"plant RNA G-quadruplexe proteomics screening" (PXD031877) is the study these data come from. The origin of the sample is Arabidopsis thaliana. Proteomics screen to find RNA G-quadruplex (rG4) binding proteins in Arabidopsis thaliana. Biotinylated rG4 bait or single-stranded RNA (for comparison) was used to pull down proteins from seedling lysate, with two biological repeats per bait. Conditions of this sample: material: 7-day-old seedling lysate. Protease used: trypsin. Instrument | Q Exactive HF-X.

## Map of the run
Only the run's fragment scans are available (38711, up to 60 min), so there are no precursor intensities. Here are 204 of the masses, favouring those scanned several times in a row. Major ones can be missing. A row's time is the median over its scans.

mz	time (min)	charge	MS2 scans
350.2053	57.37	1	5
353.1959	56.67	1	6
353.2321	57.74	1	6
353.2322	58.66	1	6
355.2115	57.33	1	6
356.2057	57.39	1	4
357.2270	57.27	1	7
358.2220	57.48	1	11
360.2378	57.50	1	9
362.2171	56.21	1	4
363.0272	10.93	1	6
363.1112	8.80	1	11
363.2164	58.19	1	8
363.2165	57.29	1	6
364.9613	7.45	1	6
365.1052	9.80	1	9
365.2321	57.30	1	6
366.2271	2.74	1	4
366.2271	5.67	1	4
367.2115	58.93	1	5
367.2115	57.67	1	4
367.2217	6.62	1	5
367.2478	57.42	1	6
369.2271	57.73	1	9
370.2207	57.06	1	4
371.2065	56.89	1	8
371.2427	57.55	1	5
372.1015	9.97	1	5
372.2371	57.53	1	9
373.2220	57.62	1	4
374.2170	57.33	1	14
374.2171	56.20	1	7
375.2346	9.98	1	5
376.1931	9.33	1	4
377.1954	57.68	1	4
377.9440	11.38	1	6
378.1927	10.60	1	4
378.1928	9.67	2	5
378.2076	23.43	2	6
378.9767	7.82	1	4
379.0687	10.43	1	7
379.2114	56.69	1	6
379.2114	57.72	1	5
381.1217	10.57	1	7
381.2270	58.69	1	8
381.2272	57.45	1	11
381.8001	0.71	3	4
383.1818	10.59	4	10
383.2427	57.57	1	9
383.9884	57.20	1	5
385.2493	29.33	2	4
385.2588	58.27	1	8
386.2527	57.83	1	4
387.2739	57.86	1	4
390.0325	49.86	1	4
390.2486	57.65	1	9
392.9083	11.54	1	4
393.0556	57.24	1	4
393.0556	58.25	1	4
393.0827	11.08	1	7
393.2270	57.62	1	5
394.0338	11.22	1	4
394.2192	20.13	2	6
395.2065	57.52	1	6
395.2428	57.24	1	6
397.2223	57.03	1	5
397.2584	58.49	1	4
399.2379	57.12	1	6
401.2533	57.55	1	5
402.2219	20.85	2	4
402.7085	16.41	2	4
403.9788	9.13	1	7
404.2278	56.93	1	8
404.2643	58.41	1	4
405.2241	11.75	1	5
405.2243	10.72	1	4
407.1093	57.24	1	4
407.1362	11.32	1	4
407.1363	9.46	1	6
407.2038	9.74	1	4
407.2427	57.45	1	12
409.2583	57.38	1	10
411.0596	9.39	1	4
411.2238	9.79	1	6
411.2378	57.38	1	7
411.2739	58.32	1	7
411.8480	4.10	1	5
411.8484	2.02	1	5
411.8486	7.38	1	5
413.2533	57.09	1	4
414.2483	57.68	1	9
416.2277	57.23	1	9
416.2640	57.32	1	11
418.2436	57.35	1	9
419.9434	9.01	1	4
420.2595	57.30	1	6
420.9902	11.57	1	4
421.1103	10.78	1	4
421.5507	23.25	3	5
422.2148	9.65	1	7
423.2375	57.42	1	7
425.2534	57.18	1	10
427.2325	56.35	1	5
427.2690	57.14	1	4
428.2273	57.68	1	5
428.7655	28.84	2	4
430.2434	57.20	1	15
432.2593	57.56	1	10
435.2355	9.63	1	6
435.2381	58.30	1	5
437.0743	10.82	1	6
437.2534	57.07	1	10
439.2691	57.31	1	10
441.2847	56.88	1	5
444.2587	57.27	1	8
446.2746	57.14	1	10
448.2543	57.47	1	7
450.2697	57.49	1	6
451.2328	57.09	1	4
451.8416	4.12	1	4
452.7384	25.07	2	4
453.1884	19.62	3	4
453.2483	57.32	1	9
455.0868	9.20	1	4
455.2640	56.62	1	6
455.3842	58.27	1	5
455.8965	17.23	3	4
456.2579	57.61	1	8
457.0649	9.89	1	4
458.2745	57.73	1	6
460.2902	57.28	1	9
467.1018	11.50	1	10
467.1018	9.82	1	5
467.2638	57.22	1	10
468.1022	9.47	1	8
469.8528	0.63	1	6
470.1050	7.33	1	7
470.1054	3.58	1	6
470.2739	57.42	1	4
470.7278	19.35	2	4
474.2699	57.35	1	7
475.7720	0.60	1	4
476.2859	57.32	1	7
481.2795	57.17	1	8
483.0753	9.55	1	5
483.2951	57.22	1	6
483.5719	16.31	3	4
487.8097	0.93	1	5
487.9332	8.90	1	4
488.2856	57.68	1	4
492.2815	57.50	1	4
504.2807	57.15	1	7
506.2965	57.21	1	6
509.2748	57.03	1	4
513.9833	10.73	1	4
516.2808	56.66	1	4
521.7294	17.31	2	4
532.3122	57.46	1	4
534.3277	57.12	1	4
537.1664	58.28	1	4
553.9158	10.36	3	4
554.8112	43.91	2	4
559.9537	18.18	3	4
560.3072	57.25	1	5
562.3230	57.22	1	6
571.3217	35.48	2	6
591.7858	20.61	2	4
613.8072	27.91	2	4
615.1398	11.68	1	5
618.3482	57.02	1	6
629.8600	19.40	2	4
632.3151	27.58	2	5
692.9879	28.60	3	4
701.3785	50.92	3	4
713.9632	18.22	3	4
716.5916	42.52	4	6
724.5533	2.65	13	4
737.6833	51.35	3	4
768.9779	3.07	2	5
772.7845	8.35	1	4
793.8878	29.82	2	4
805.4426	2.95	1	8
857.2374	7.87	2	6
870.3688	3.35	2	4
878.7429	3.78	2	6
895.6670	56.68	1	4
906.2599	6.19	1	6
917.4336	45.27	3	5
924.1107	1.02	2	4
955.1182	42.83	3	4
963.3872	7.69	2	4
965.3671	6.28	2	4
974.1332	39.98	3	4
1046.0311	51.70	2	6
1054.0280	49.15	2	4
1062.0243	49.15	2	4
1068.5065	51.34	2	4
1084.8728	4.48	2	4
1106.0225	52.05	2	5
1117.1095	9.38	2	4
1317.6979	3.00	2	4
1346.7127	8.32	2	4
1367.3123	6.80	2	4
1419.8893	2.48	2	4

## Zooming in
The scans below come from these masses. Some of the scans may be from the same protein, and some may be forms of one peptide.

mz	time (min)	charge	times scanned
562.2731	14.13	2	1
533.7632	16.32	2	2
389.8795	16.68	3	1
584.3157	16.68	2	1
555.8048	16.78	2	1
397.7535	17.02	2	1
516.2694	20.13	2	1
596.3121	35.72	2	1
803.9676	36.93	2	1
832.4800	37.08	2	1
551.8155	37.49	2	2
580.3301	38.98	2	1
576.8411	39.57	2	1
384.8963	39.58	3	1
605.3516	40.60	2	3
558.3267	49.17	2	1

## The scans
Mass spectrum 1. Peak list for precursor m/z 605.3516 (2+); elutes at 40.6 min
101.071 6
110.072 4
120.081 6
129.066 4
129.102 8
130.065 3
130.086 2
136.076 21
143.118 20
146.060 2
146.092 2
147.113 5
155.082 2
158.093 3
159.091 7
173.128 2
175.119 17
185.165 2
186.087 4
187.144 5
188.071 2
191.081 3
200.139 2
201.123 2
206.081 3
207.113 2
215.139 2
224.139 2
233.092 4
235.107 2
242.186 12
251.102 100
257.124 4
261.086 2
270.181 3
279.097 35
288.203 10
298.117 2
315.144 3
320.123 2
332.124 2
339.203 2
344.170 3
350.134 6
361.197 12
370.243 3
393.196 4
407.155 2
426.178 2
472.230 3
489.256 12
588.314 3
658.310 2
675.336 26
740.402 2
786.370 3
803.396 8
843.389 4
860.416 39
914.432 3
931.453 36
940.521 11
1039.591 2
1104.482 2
Leading candidate: (cam)-LVSLSHLDLR (0.60)
Source protein: Leucine-rich repeat-containing N-terminal plant-type domain-containing protein (At5g12940, A0A5S9Y5U7), if the peptide is right
Assignments:
ion	m/z
immonium H	110.072
a1	143.118
y1-17	158.093
y1	175.119
a2	242.186
b2	270.181
y2	288.203
b3-18	339.203
y6	740.402
y8	940.521
y9	1039.591

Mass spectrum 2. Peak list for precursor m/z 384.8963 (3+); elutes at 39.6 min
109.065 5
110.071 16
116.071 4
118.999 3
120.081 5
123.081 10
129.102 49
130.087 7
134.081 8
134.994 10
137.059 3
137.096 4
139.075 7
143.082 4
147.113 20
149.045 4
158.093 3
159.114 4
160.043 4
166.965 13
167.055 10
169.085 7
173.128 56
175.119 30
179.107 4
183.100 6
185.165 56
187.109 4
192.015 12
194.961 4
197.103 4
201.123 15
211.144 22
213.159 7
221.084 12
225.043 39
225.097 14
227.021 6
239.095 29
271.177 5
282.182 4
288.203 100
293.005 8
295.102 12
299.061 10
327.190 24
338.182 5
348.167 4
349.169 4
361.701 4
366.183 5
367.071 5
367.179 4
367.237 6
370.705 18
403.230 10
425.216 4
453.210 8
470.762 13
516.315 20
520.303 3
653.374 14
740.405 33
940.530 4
Leading candidate: LVSLSHLDLR (0.99)
Source protein: Leucine-rich repeat-containing N-terminal plant-type domain-containing protein (At5g12940, A0A5S9Y5U7)
Assignments:
ion	m/z
immonium H	110.071
y1-17	158.093
internal-VS-28	159.114
internal-SL-28	173.128
y1	175.119
a2	185.165
internal-VS	187.109
internal-SH-28	197.103
internal-SL	201.123
b2	213.159
internal-SH	225.097
y2-17	271.177
b3-18	282.182
y2	288.203
y5(2+)	327.190
internal-LSH	338.182
y6-18(2+)	361.701
y6(2+)	370.705
y3	403.230
internal-SLSH	425.216
internal-SHLD	453.210
y8(2+)	470.762
y4	516.315
y9(2+)	520.303
y5	653.374
y6	740.405
y8	940.530

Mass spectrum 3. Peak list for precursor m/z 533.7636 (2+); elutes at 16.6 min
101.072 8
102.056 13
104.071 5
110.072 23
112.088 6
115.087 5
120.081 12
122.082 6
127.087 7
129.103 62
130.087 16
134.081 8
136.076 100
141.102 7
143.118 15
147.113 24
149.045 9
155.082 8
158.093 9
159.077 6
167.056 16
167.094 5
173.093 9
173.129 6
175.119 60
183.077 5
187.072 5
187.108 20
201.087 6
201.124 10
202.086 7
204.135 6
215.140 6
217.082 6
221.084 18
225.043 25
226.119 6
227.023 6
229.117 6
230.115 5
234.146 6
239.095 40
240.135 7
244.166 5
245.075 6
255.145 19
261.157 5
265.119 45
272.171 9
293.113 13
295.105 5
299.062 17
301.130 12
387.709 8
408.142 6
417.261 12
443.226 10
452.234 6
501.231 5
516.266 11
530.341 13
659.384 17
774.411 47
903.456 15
Leading candidate: YEDEINKR (0.99)
Assignments:
ion	m/z
immonium E	102.056
immonium R-17	112.088
immonium Y	136.076
y1-17	158.093
y1	175.119
a2	265.119
b2	293.113
y6(2+)	387.709
b3	408.142
y3	417.261
y7-18(2+)	443.226
y7(2+)	452.234
y4	530.341
y5	659.384
y6	774.411
y7	903.456

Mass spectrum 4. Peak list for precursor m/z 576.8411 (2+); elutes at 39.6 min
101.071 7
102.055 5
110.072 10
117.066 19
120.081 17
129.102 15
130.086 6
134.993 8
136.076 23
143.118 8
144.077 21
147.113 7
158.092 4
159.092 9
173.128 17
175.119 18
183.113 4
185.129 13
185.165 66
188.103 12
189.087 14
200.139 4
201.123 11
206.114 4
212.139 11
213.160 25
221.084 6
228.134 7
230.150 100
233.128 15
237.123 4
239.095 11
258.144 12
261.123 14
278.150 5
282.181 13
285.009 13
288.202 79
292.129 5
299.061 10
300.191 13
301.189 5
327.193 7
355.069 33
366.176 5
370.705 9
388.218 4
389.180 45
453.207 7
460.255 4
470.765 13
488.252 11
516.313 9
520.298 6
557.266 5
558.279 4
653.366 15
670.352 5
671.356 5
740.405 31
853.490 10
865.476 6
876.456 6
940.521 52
Same neutral mass as scan 2, in a different charge state and at about the same time. Shared peaks include scan 2's y4, y5, y5(2+), y6, y6(2+), y8, y8(2+) and y9(2+).
Leading candidate: LVSLSHLDLR (0.99)
Source protein: Leucine-rich repeat-containing N-terminal plant-type domain-containing protein (At5g12940, A0A5S9Y5U7)
Assignments:
ion	m/z
immonium H	110.072
y1-17	158.092
internal-SL-28	173.128
y1	175.119
internal-SL-18	183.113
a2	185.165
internal-SL	201.123
b2	213.160
b3-18	282.181
y2	288.202
b3	300.191
y5(2+)	327.193
internal-HLD	366.176
y6(2+)	370.705
internal-SHLD	453.207
y8(2+)	470.765
y4	516.313
y9(2+)	520.298
y5	653.366
y6	740.405
y7	853.490
b8	865.476
y8	940.521

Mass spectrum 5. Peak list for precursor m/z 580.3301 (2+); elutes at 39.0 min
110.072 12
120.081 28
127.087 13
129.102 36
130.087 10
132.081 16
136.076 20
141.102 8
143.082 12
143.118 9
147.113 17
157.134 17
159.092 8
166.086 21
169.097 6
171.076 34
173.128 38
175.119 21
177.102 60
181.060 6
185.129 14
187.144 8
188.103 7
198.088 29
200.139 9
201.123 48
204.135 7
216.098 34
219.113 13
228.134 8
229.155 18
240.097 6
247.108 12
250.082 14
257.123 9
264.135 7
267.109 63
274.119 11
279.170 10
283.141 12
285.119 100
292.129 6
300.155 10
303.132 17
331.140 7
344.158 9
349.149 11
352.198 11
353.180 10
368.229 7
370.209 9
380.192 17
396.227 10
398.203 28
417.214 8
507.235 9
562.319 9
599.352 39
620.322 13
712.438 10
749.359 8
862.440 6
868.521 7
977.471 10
Leading candidate: (cam)-FSGVIPANIGK (0.65)
Source protein: Leucine-rich repeat-containing N-terminal plant-type domain-containing protein (At5g12940, A0A5S9Y5U7), if the peptide is right
Assignments:
ion	m/z
immonium F	120.081
y1-18	129.102
y1-17	130.087
y1	147.113
a1	177.102
y2	204.135
a2	264.135
b2-18	274.119
internal-PAN	283.141
b2	292.129
b3-18	331.140
b3	349.149
internal-IPAN	396.227
y6	599.352
y7	712.438
y9	868.521

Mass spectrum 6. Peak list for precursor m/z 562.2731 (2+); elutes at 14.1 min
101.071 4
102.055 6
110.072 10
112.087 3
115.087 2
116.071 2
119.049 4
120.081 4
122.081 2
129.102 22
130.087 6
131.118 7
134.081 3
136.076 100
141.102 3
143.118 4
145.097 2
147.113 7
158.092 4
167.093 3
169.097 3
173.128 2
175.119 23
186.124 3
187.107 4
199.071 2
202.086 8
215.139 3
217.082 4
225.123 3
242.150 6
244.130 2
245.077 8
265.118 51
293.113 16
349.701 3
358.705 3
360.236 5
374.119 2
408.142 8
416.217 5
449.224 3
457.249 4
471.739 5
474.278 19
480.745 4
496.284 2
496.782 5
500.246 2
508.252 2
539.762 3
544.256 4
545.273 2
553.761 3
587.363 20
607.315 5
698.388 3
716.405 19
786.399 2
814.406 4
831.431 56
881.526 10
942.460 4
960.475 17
Against scan 3, this peptide measures about 57.02 Da heavier. Recurring here: scan 3's b2, b3 and y1. Moved by the same mass, divided by the ion's charge: that scan's y3 to 474.278, y4 to 587.363, y5 to 716.405, y6 to 831.431, y6(2+) to 416.217.
Leading candidate: YEDEINK(cam)R (0.90)
Assignments:
ion	m/z
immonium E	102.055
immonium R-17	112.087
immonium Y	136.076
y1-17	158.092
y1	175.119
internal-ED-28	217.082
internal-ED	245.077
a2	265.118
b2	293.113
y5-18(2+)	349.701
y5(2+)	358.705
y2	360.236
internal-EDE	374.119
b3	408.142
y6(2+)	416.217
y3-17	457.249
y7-18(2+)	471.739
y3	474.278
y7(2+)	480.745
precursor-17(2+)	553.761
y4	587.363
y5-18	698.388
y5	716.405
y6-17	814.406
y6	831.431
y7-18	942.460
y7	960.475

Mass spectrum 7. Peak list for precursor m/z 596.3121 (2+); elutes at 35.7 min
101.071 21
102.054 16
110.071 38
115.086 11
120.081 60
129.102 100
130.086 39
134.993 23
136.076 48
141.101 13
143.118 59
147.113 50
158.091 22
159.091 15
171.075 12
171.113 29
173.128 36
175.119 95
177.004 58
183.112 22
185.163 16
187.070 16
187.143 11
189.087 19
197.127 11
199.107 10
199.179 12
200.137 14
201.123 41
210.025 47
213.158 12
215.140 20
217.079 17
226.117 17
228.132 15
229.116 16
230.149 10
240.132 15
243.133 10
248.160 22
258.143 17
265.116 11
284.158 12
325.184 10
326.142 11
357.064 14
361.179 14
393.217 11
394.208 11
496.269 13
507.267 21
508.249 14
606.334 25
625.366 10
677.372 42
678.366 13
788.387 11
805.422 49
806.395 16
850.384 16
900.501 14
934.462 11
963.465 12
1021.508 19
Leading candidate: GLSEQAVNAFR (0.99)
Source protein: Pentatricopeptide repeat-containing protein At5g42310, chloroplastic (CRP1, Q8L844)
Assignments:
ion	m/z
immonium Q	101.071
immonium E	102.054
immonium F	120.081
a2	143.118
y1-17	158.091
b2	171.113
y1	175.119
a3	230.149
b3-18	240.132
b3	258.143
y3	393.217
y4	507.267
y5	606.334
y6	677.372
y7	805.422
y8	934.462
y9	1021.508

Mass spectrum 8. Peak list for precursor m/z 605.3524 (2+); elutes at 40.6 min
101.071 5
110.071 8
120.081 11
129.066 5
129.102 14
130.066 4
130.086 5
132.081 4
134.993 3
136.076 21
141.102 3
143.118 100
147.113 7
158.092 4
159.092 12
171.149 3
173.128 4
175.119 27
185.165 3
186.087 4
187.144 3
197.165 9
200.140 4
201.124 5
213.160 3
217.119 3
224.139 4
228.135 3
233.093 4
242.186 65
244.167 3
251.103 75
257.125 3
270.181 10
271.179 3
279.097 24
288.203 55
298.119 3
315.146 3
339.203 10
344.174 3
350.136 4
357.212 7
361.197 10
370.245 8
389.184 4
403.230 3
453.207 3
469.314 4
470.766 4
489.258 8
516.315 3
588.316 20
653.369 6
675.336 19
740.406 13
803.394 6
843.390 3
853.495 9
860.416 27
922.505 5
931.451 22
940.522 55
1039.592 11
Relative to scan 4, this peptide measures about 57.02 Da heavier. Recurring here: scan 4's y1, y2, y4, y5, y6, y7, y8 and y8(2+). Shifted by that mass: that scan's b2 to 270.181, b3 to 357.212, b8 to 922.505.
Leading candidate: (cam)-LVSLSHLDLR (0.85)
Source protein: Leucine-rich repeat-containing N-terminal plant-type domain-containing protein (At5g12940, A0A5S9Y5U7)
Assignments:
ion	m/z
immonium H	110.071
a1	143.118
y1-17	158.092
internal-SL-28	173.128
y1	175.119
internal-SL	201.124
a2	242.186
b2	270.181
y2-17	271.179
y2	288.203
b3-18	339.203
b3	357.212
y3	403.230
internal-SHLD	453.207
y8(2+)	470.766
y4	516.315
y5	653.369
y6	740.406
y7	853.495
b8	922.505
y8	940.522
y9	1039.592

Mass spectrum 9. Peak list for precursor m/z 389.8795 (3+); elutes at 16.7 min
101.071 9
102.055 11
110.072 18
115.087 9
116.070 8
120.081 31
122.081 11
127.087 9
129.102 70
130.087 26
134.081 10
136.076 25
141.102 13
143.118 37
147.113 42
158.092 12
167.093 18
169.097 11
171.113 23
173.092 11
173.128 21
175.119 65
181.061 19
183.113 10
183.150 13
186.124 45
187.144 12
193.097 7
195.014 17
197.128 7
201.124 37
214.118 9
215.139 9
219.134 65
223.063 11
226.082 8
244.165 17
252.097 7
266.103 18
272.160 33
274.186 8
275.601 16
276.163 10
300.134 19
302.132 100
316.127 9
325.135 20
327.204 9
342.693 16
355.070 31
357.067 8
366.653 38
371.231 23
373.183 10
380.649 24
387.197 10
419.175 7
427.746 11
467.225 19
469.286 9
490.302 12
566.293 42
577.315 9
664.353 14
Leading candidate: QNAGIH(cam)TTIR (0.40)
Source protein: Large ribosomal subunit protein bL19cy (At5g47190, Q8RXX5) (or a close relative), if the peptide is right
Assignments:
ion	m/z
a1	101.071
immonium H	110.072
y1-17	158.092
y1	175.119
y3-18(2+)	186.124
b2-17	226.082
y5(2+)	342.693
y7(2+)	427.746
b5-17	467.225
y4	490.302

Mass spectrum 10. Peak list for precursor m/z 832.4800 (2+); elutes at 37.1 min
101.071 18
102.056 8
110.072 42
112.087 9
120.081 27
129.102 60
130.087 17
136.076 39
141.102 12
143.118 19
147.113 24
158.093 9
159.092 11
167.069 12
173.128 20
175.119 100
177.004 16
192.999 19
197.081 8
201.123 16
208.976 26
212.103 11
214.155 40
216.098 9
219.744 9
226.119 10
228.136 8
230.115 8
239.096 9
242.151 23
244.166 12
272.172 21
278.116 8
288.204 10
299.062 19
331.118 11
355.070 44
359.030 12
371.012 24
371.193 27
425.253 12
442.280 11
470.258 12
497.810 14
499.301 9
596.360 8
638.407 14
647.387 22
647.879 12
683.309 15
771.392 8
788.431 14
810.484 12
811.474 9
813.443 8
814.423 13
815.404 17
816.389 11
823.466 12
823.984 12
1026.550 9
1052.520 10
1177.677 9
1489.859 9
Leading candidate: (cam)-AIEVAETVRPVPGLR (0.70)
Source protein: Large ribosomal subunit protein bL19cy (At5g47190, Q8RXX5), if the peptide is right
Assignments:
ion	m/z
a1	101.071
immonium E	102.056
immonium R-17	112.087
y1-17	158.093
y1	175.119
a2	214.155
b2	242.151
y2	288.204
b3	371.193
y4-17	425.253
y4	442.280
b4	470.258
y9(2+)	497.810
y6	638.407
y12(2+)	647.387
b7	771.392
precursor-18(2+)	823.466
b9	1026.550
y11-17	1177.677
b14	1489.859

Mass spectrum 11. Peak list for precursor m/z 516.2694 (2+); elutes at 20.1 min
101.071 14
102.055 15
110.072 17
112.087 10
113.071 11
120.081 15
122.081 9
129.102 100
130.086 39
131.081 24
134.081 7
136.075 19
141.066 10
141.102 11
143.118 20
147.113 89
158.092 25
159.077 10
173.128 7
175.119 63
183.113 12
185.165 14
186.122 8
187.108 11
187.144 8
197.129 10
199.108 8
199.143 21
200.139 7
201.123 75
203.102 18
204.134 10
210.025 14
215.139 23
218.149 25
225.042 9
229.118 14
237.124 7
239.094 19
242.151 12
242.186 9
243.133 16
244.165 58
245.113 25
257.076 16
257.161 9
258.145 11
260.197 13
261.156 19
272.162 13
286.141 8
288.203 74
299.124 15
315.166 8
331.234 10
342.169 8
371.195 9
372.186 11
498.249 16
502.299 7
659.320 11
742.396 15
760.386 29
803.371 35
Leading candidate: (cam)-TIEELQNK (0.80)
Assignments:
ion	m/z
immonium Q	101.071
immonium E	102.055
y1-18	129.102
y1-17	130.086
a1	131.081
y1	147.113
b1	159.077
a2	244.165
y2	261.156
b2	272.162
internal-ELQ	371.195
y3-17	372.186
y4	502.299
y6	760.386

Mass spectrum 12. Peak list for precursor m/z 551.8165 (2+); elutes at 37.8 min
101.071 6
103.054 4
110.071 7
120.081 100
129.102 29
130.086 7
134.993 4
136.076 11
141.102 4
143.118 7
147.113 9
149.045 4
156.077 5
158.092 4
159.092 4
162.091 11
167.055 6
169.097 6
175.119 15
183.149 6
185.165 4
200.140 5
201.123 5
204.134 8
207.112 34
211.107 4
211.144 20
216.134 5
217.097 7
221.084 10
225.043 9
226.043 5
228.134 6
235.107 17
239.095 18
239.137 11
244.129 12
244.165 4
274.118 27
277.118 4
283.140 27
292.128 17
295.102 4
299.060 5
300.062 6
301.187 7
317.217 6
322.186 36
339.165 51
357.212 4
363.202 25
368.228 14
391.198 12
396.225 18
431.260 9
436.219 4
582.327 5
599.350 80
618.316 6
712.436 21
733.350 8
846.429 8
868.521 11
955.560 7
Leading candidate: FSGVIPANIGK (0.99)
Source protein: Leucine-rich repeat-containing N-terminal plant-type domain-containing protein (At5g12940, A0A5S9Y5U7)
Assignments:
ion	m/z
immonium F	120.081
y1-18	129.102
y1-17	130.086
internal-PA-28	141.102
y1	147.113
internal-PA	169.097
internal-IP-28	183.149
internal-NI-28	200.140
y2	204.134
a2	207.112
internal-IP	211.144
b2-18	217.097
internal-NI	228.134
b2	235.107
internal-SGV	244.129
b3-18	274.118
internal-PAN	283.140
b3	292.128
y3	317.217
internal-SGVI	357.212
a4	363.202
b4	391.198
internal-IPAN	396.225
y4	431.260
y6-17	582.327
y6	599.350
y7	712.436
y9	868.521
y10	955.560

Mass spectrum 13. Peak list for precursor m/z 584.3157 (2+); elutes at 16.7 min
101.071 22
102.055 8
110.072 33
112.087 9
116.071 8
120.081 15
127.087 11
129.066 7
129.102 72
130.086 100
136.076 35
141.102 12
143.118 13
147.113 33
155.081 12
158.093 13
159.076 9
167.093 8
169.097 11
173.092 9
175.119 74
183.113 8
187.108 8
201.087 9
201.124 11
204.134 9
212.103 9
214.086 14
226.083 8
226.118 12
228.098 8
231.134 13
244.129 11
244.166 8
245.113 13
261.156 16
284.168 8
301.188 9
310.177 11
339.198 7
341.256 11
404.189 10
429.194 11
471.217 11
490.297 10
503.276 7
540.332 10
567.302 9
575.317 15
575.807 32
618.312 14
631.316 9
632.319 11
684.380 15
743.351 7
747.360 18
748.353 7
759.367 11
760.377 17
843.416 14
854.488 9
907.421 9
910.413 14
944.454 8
Leading candidate: QNAGIH(cam)TTIR (0.40)
Source protein: Large ribosomal subunit protein bL19cy (At5g47190, Q8RXX5) (or a close relative), if the peptide is right
Assignments:
ion	m/z
a1	101.071
immonium H	110.072
immonium R-17	112.087
y1-17	158.093
y1	175.119
b2-17	226.083
y4	490.297
precursor-18(2+)	575.317
precursor-17(2+)	575.807
y5	684.380
y7	854.488

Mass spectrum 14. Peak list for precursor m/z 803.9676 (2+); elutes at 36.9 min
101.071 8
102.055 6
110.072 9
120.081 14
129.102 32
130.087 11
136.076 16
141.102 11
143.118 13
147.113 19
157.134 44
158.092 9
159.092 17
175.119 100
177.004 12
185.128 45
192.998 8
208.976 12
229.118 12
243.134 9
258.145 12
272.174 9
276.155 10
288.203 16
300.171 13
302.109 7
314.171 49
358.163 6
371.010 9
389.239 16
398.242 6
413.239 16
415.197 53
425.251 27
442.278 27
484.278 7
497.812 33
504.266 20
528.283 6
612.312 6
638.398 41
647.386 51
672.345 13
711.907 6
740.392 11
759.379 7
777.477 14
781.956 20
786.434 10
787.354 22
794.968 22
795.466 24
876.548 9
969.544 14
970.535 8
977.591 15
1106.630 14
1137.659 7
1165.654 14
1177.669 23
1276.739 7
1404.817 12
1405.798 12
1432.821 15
Leading candidate: AIEVAETVRPVPGLR (0.99)
Source protein: Large ribosomal subunit protein bL19cy (At5g47190, Q8RXX5)
Assignments:
ion	m/z
immonium E	102.055
a2	157.134
y1-17	158.092
y1	175.119
b2	185.128
internal-EV	229.118
internal-IE	243.134
y2	288.203
b3	314.171
y7-17(2+)	389.239
b4	413.239
y4-17	425.251
y4	442.278
b5	484.278
y9(2+)	497.812
y6	638.398
y12(2+)	647.386
y13(2+)	711.907
y7-17	777.477
precursor-18(2+)	794.968
precursor-18(2+) isotope	795.466
y8-17	876.548
b9	969.544
y9-17	977.591
y10-17	1106.630
a11	1137.659
b11	1165.654
y11-17	1177.669
y12-17	1276.739
a14	1404.817
b14	1432.821

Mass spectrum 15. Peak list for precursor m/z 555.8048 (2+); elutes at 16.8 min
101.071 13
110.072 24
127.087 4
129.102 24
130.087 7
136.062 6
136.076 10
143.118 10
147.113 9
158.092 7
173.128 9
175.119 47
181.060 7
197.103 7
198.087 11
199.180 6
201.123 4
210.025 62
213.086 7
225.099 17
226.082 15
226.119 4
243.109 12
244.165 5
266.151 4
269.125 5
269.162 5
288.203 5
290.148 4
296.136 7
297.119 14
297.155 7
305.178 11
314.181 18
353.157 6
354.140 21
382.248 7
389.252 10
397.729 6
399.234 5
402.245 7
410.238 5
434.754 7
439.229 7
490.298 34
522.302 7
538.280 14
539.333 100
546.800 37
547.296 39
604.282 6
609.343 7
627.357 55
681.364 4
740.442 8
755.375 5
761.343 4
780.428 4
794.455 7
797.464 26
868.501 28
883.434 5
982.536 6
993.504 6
Leading candidate: QNAGIHTTIR (0.99)
Source protein: Large ribosomal subunit protein bL19cy (At5g47190, Q8RXX5) (or a close relative)
Assignments:
ion	m/z
a1	101.071
immonium H	110.072
y1-17	158.092
y1	175.119
b2-18	225.099
b2-17	226.082
b2	243.109
y2	288.203
b3-18	296.136
b3-17	297.119
y5-18(2+)	305.178
y5(2+)	314.181
b4-18	353.157
b4-17	354.140
y3	389.252
y7(2+)	399.234
y8(2+)	434.754
y4	490.298
precursor-18(2+)	546.800
precursor-17(2+)	547.296
b6-17	604.282
y5-18	609.343
y5	627.357
y6	740.442
y7	797.464
y8	868.501
y9	982.536

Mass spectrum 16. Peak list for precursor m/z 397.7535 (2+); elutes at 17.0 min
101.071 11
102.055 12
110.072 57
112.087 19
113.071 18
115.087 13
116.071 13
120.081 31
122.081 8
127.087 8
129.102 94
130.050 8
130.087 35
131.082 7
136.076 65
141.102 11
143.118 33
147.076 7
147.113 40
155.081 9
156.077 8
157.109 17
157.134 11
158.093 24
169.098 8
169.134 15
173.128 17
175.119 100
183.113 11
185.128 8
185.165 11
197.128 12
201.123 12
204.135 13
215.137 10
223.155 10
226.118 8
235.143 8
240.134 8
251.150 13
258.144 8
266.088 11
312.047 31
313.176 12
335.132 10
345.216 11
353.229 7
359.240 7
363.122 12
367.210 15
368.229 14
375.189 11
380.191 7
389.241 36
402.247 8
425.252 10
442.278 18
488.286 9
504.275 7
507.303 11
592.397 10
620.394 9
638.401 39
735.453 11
Against scan 14, this peptide measures about 812.43 Da lighter. Recurring here: that scan's y1, y4 and y6. Shifted by that mass: scan 14's b11 to 353.229 (b3 here), b14 to 620.394 (b6 here).
Leading candidate: RPVPGLR (0.85)
Source protein: Large ribosomal subunit protein bL19cy (At5g47190, Q8RXX5)
Assignments:
ion	m/z
immonium R-17	112.087
y1-18	157.109
y1-17	158.093
y1	175.119
b3	353.229
precursor-17(2+)	389.241
y4-17	425.252
y4	442.278
b5	507.303
a6	592.397
b6	620.394
y6	638.401

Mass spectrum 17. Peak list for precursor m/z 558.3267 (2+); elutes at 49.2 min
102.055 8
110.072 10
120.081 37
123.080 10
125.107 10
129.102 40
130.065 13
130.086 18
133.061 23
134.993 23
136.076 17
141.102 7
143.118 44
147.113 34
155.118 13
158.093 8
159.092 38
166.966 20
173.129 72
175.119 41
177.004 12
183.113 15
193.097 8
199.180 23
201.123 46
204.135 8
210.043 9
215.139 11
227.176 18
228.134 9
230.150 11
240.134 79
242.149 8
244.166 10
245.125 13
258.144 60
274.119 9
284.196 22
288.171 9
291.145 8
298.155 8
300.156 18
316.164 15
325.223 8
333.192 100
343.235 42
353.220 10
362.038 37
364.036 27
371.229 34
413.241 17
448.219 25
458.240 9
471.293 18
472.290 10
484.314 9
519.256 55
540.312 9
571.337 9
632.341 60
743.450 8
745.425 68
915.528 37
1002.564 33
Leading candidate: LSGIIIADWK (0.99)
Source protein: Leucine-rich repeat-containing N-terminal plant-type domain-containing protein (At5g12940, A0A5S9Y5U7)
Assignments:
ion	m/z
y1-18	129.102
y1-17	130.086
y1	147.113
immonium W	159.092
a2	173.129
b2-18	183.113
internal-II-28	199.180
b2	201.123
internal-II	227.176
a3	230.150
b3-18	240.134
b3	258.144
internal-GII	284.196
internal-IAD	300.156
y2-17	316.164
y2	333.192
a4	343.235
b4-18	353.220
b4	371.229
internal-IIAD	413.241
y3	448.219
b5	484.314
y4	519.256
y5	632.341
y6	745.425
y8	915.528
y9	1002.564

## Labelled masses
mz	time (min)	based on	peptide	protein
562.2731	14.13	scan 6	YEDEINK(cam)R	-
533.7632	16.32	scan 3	YEDEINKR	-
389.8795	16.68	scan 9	QNAGIH(cam)TTIR (only a guess)	At5g47190 (or a close relative), if the peptide is right
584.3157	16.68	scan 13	QNAGIH(cam)TTIR (only a guess)	At5g47190 (or a close relative), if the peptide is right
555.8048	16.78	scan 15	QNAGIHTTIR	At5g47190 (or a close relative)
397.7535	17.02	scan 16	RPVPGLR	At5g47190
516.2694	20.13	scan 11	(cam)-TIEELQNK (uncertain)	-
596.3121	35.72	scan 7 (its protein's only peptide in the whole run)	GLSEQAVNAFR	CRP1 (rests on one peptide)
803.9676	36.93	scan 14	AIEVAETVRPVPGLR	At5g47190
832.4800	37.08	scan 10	(cam)-AIEVAETVRPVPGLR (uncertain)	At5g47190, if the peptide is right
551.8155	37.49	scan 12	FSGVIPANIGK	Leucine-rich repeat-containing N-terminal plant-type domain-containing protein (A0A5S9Y5U7)
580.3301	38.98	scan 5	(cam)-FSGVIPANIGK (uncertain)	Leucine-rich repeat-containing N-terminal plant-type domain-containing protein (A0A5S9Y5U7), if the peptide is right
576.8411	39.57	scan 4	LVSLSHLDLR	Leucine-rich repeat-containing N-terminal plant-type domain-containing protein (A0A5S9Y5U7)
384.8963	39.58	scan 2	LVSLSHLDLR	Leucine-rich repeat-containing N-terminal plant-type domain-containing protein (A0A5S9Y5U7)
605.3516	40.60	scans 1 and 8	(cam)-LVSLSHLDLR	Leucine-rich repeat-containing N-terminal plant-type domain-containing protein (A0A5S9Y5U7)
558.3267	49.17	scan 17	LSGIIIADWK	Leucine-rich repeat-containing N-terminal plant-type domain-containing protein (A0A5S9Y5U7)

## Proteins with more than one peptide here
- Scans 2, 4, 8, 12 and 17: 3 peptides of Leucine-rich repeat-containing N-terminal plant-type domain-containing protein (At5g12940, A0A5S9Y5U7). These scans cover residues 111-120, 146-156 and 181-190 of its 371 residues. Scans 1 and 5 may belong here too.
- Scans 14, 15 and 16: 3 peptides of Large ribosomal subunit protein bL19cy (At5g47190, Q8RXX5). These scans cover residues 126-140 and 169-178 of its 229 residues. 1 of the peptides could also come from a close relative. Scans 9, 10 and 13 may belong here too.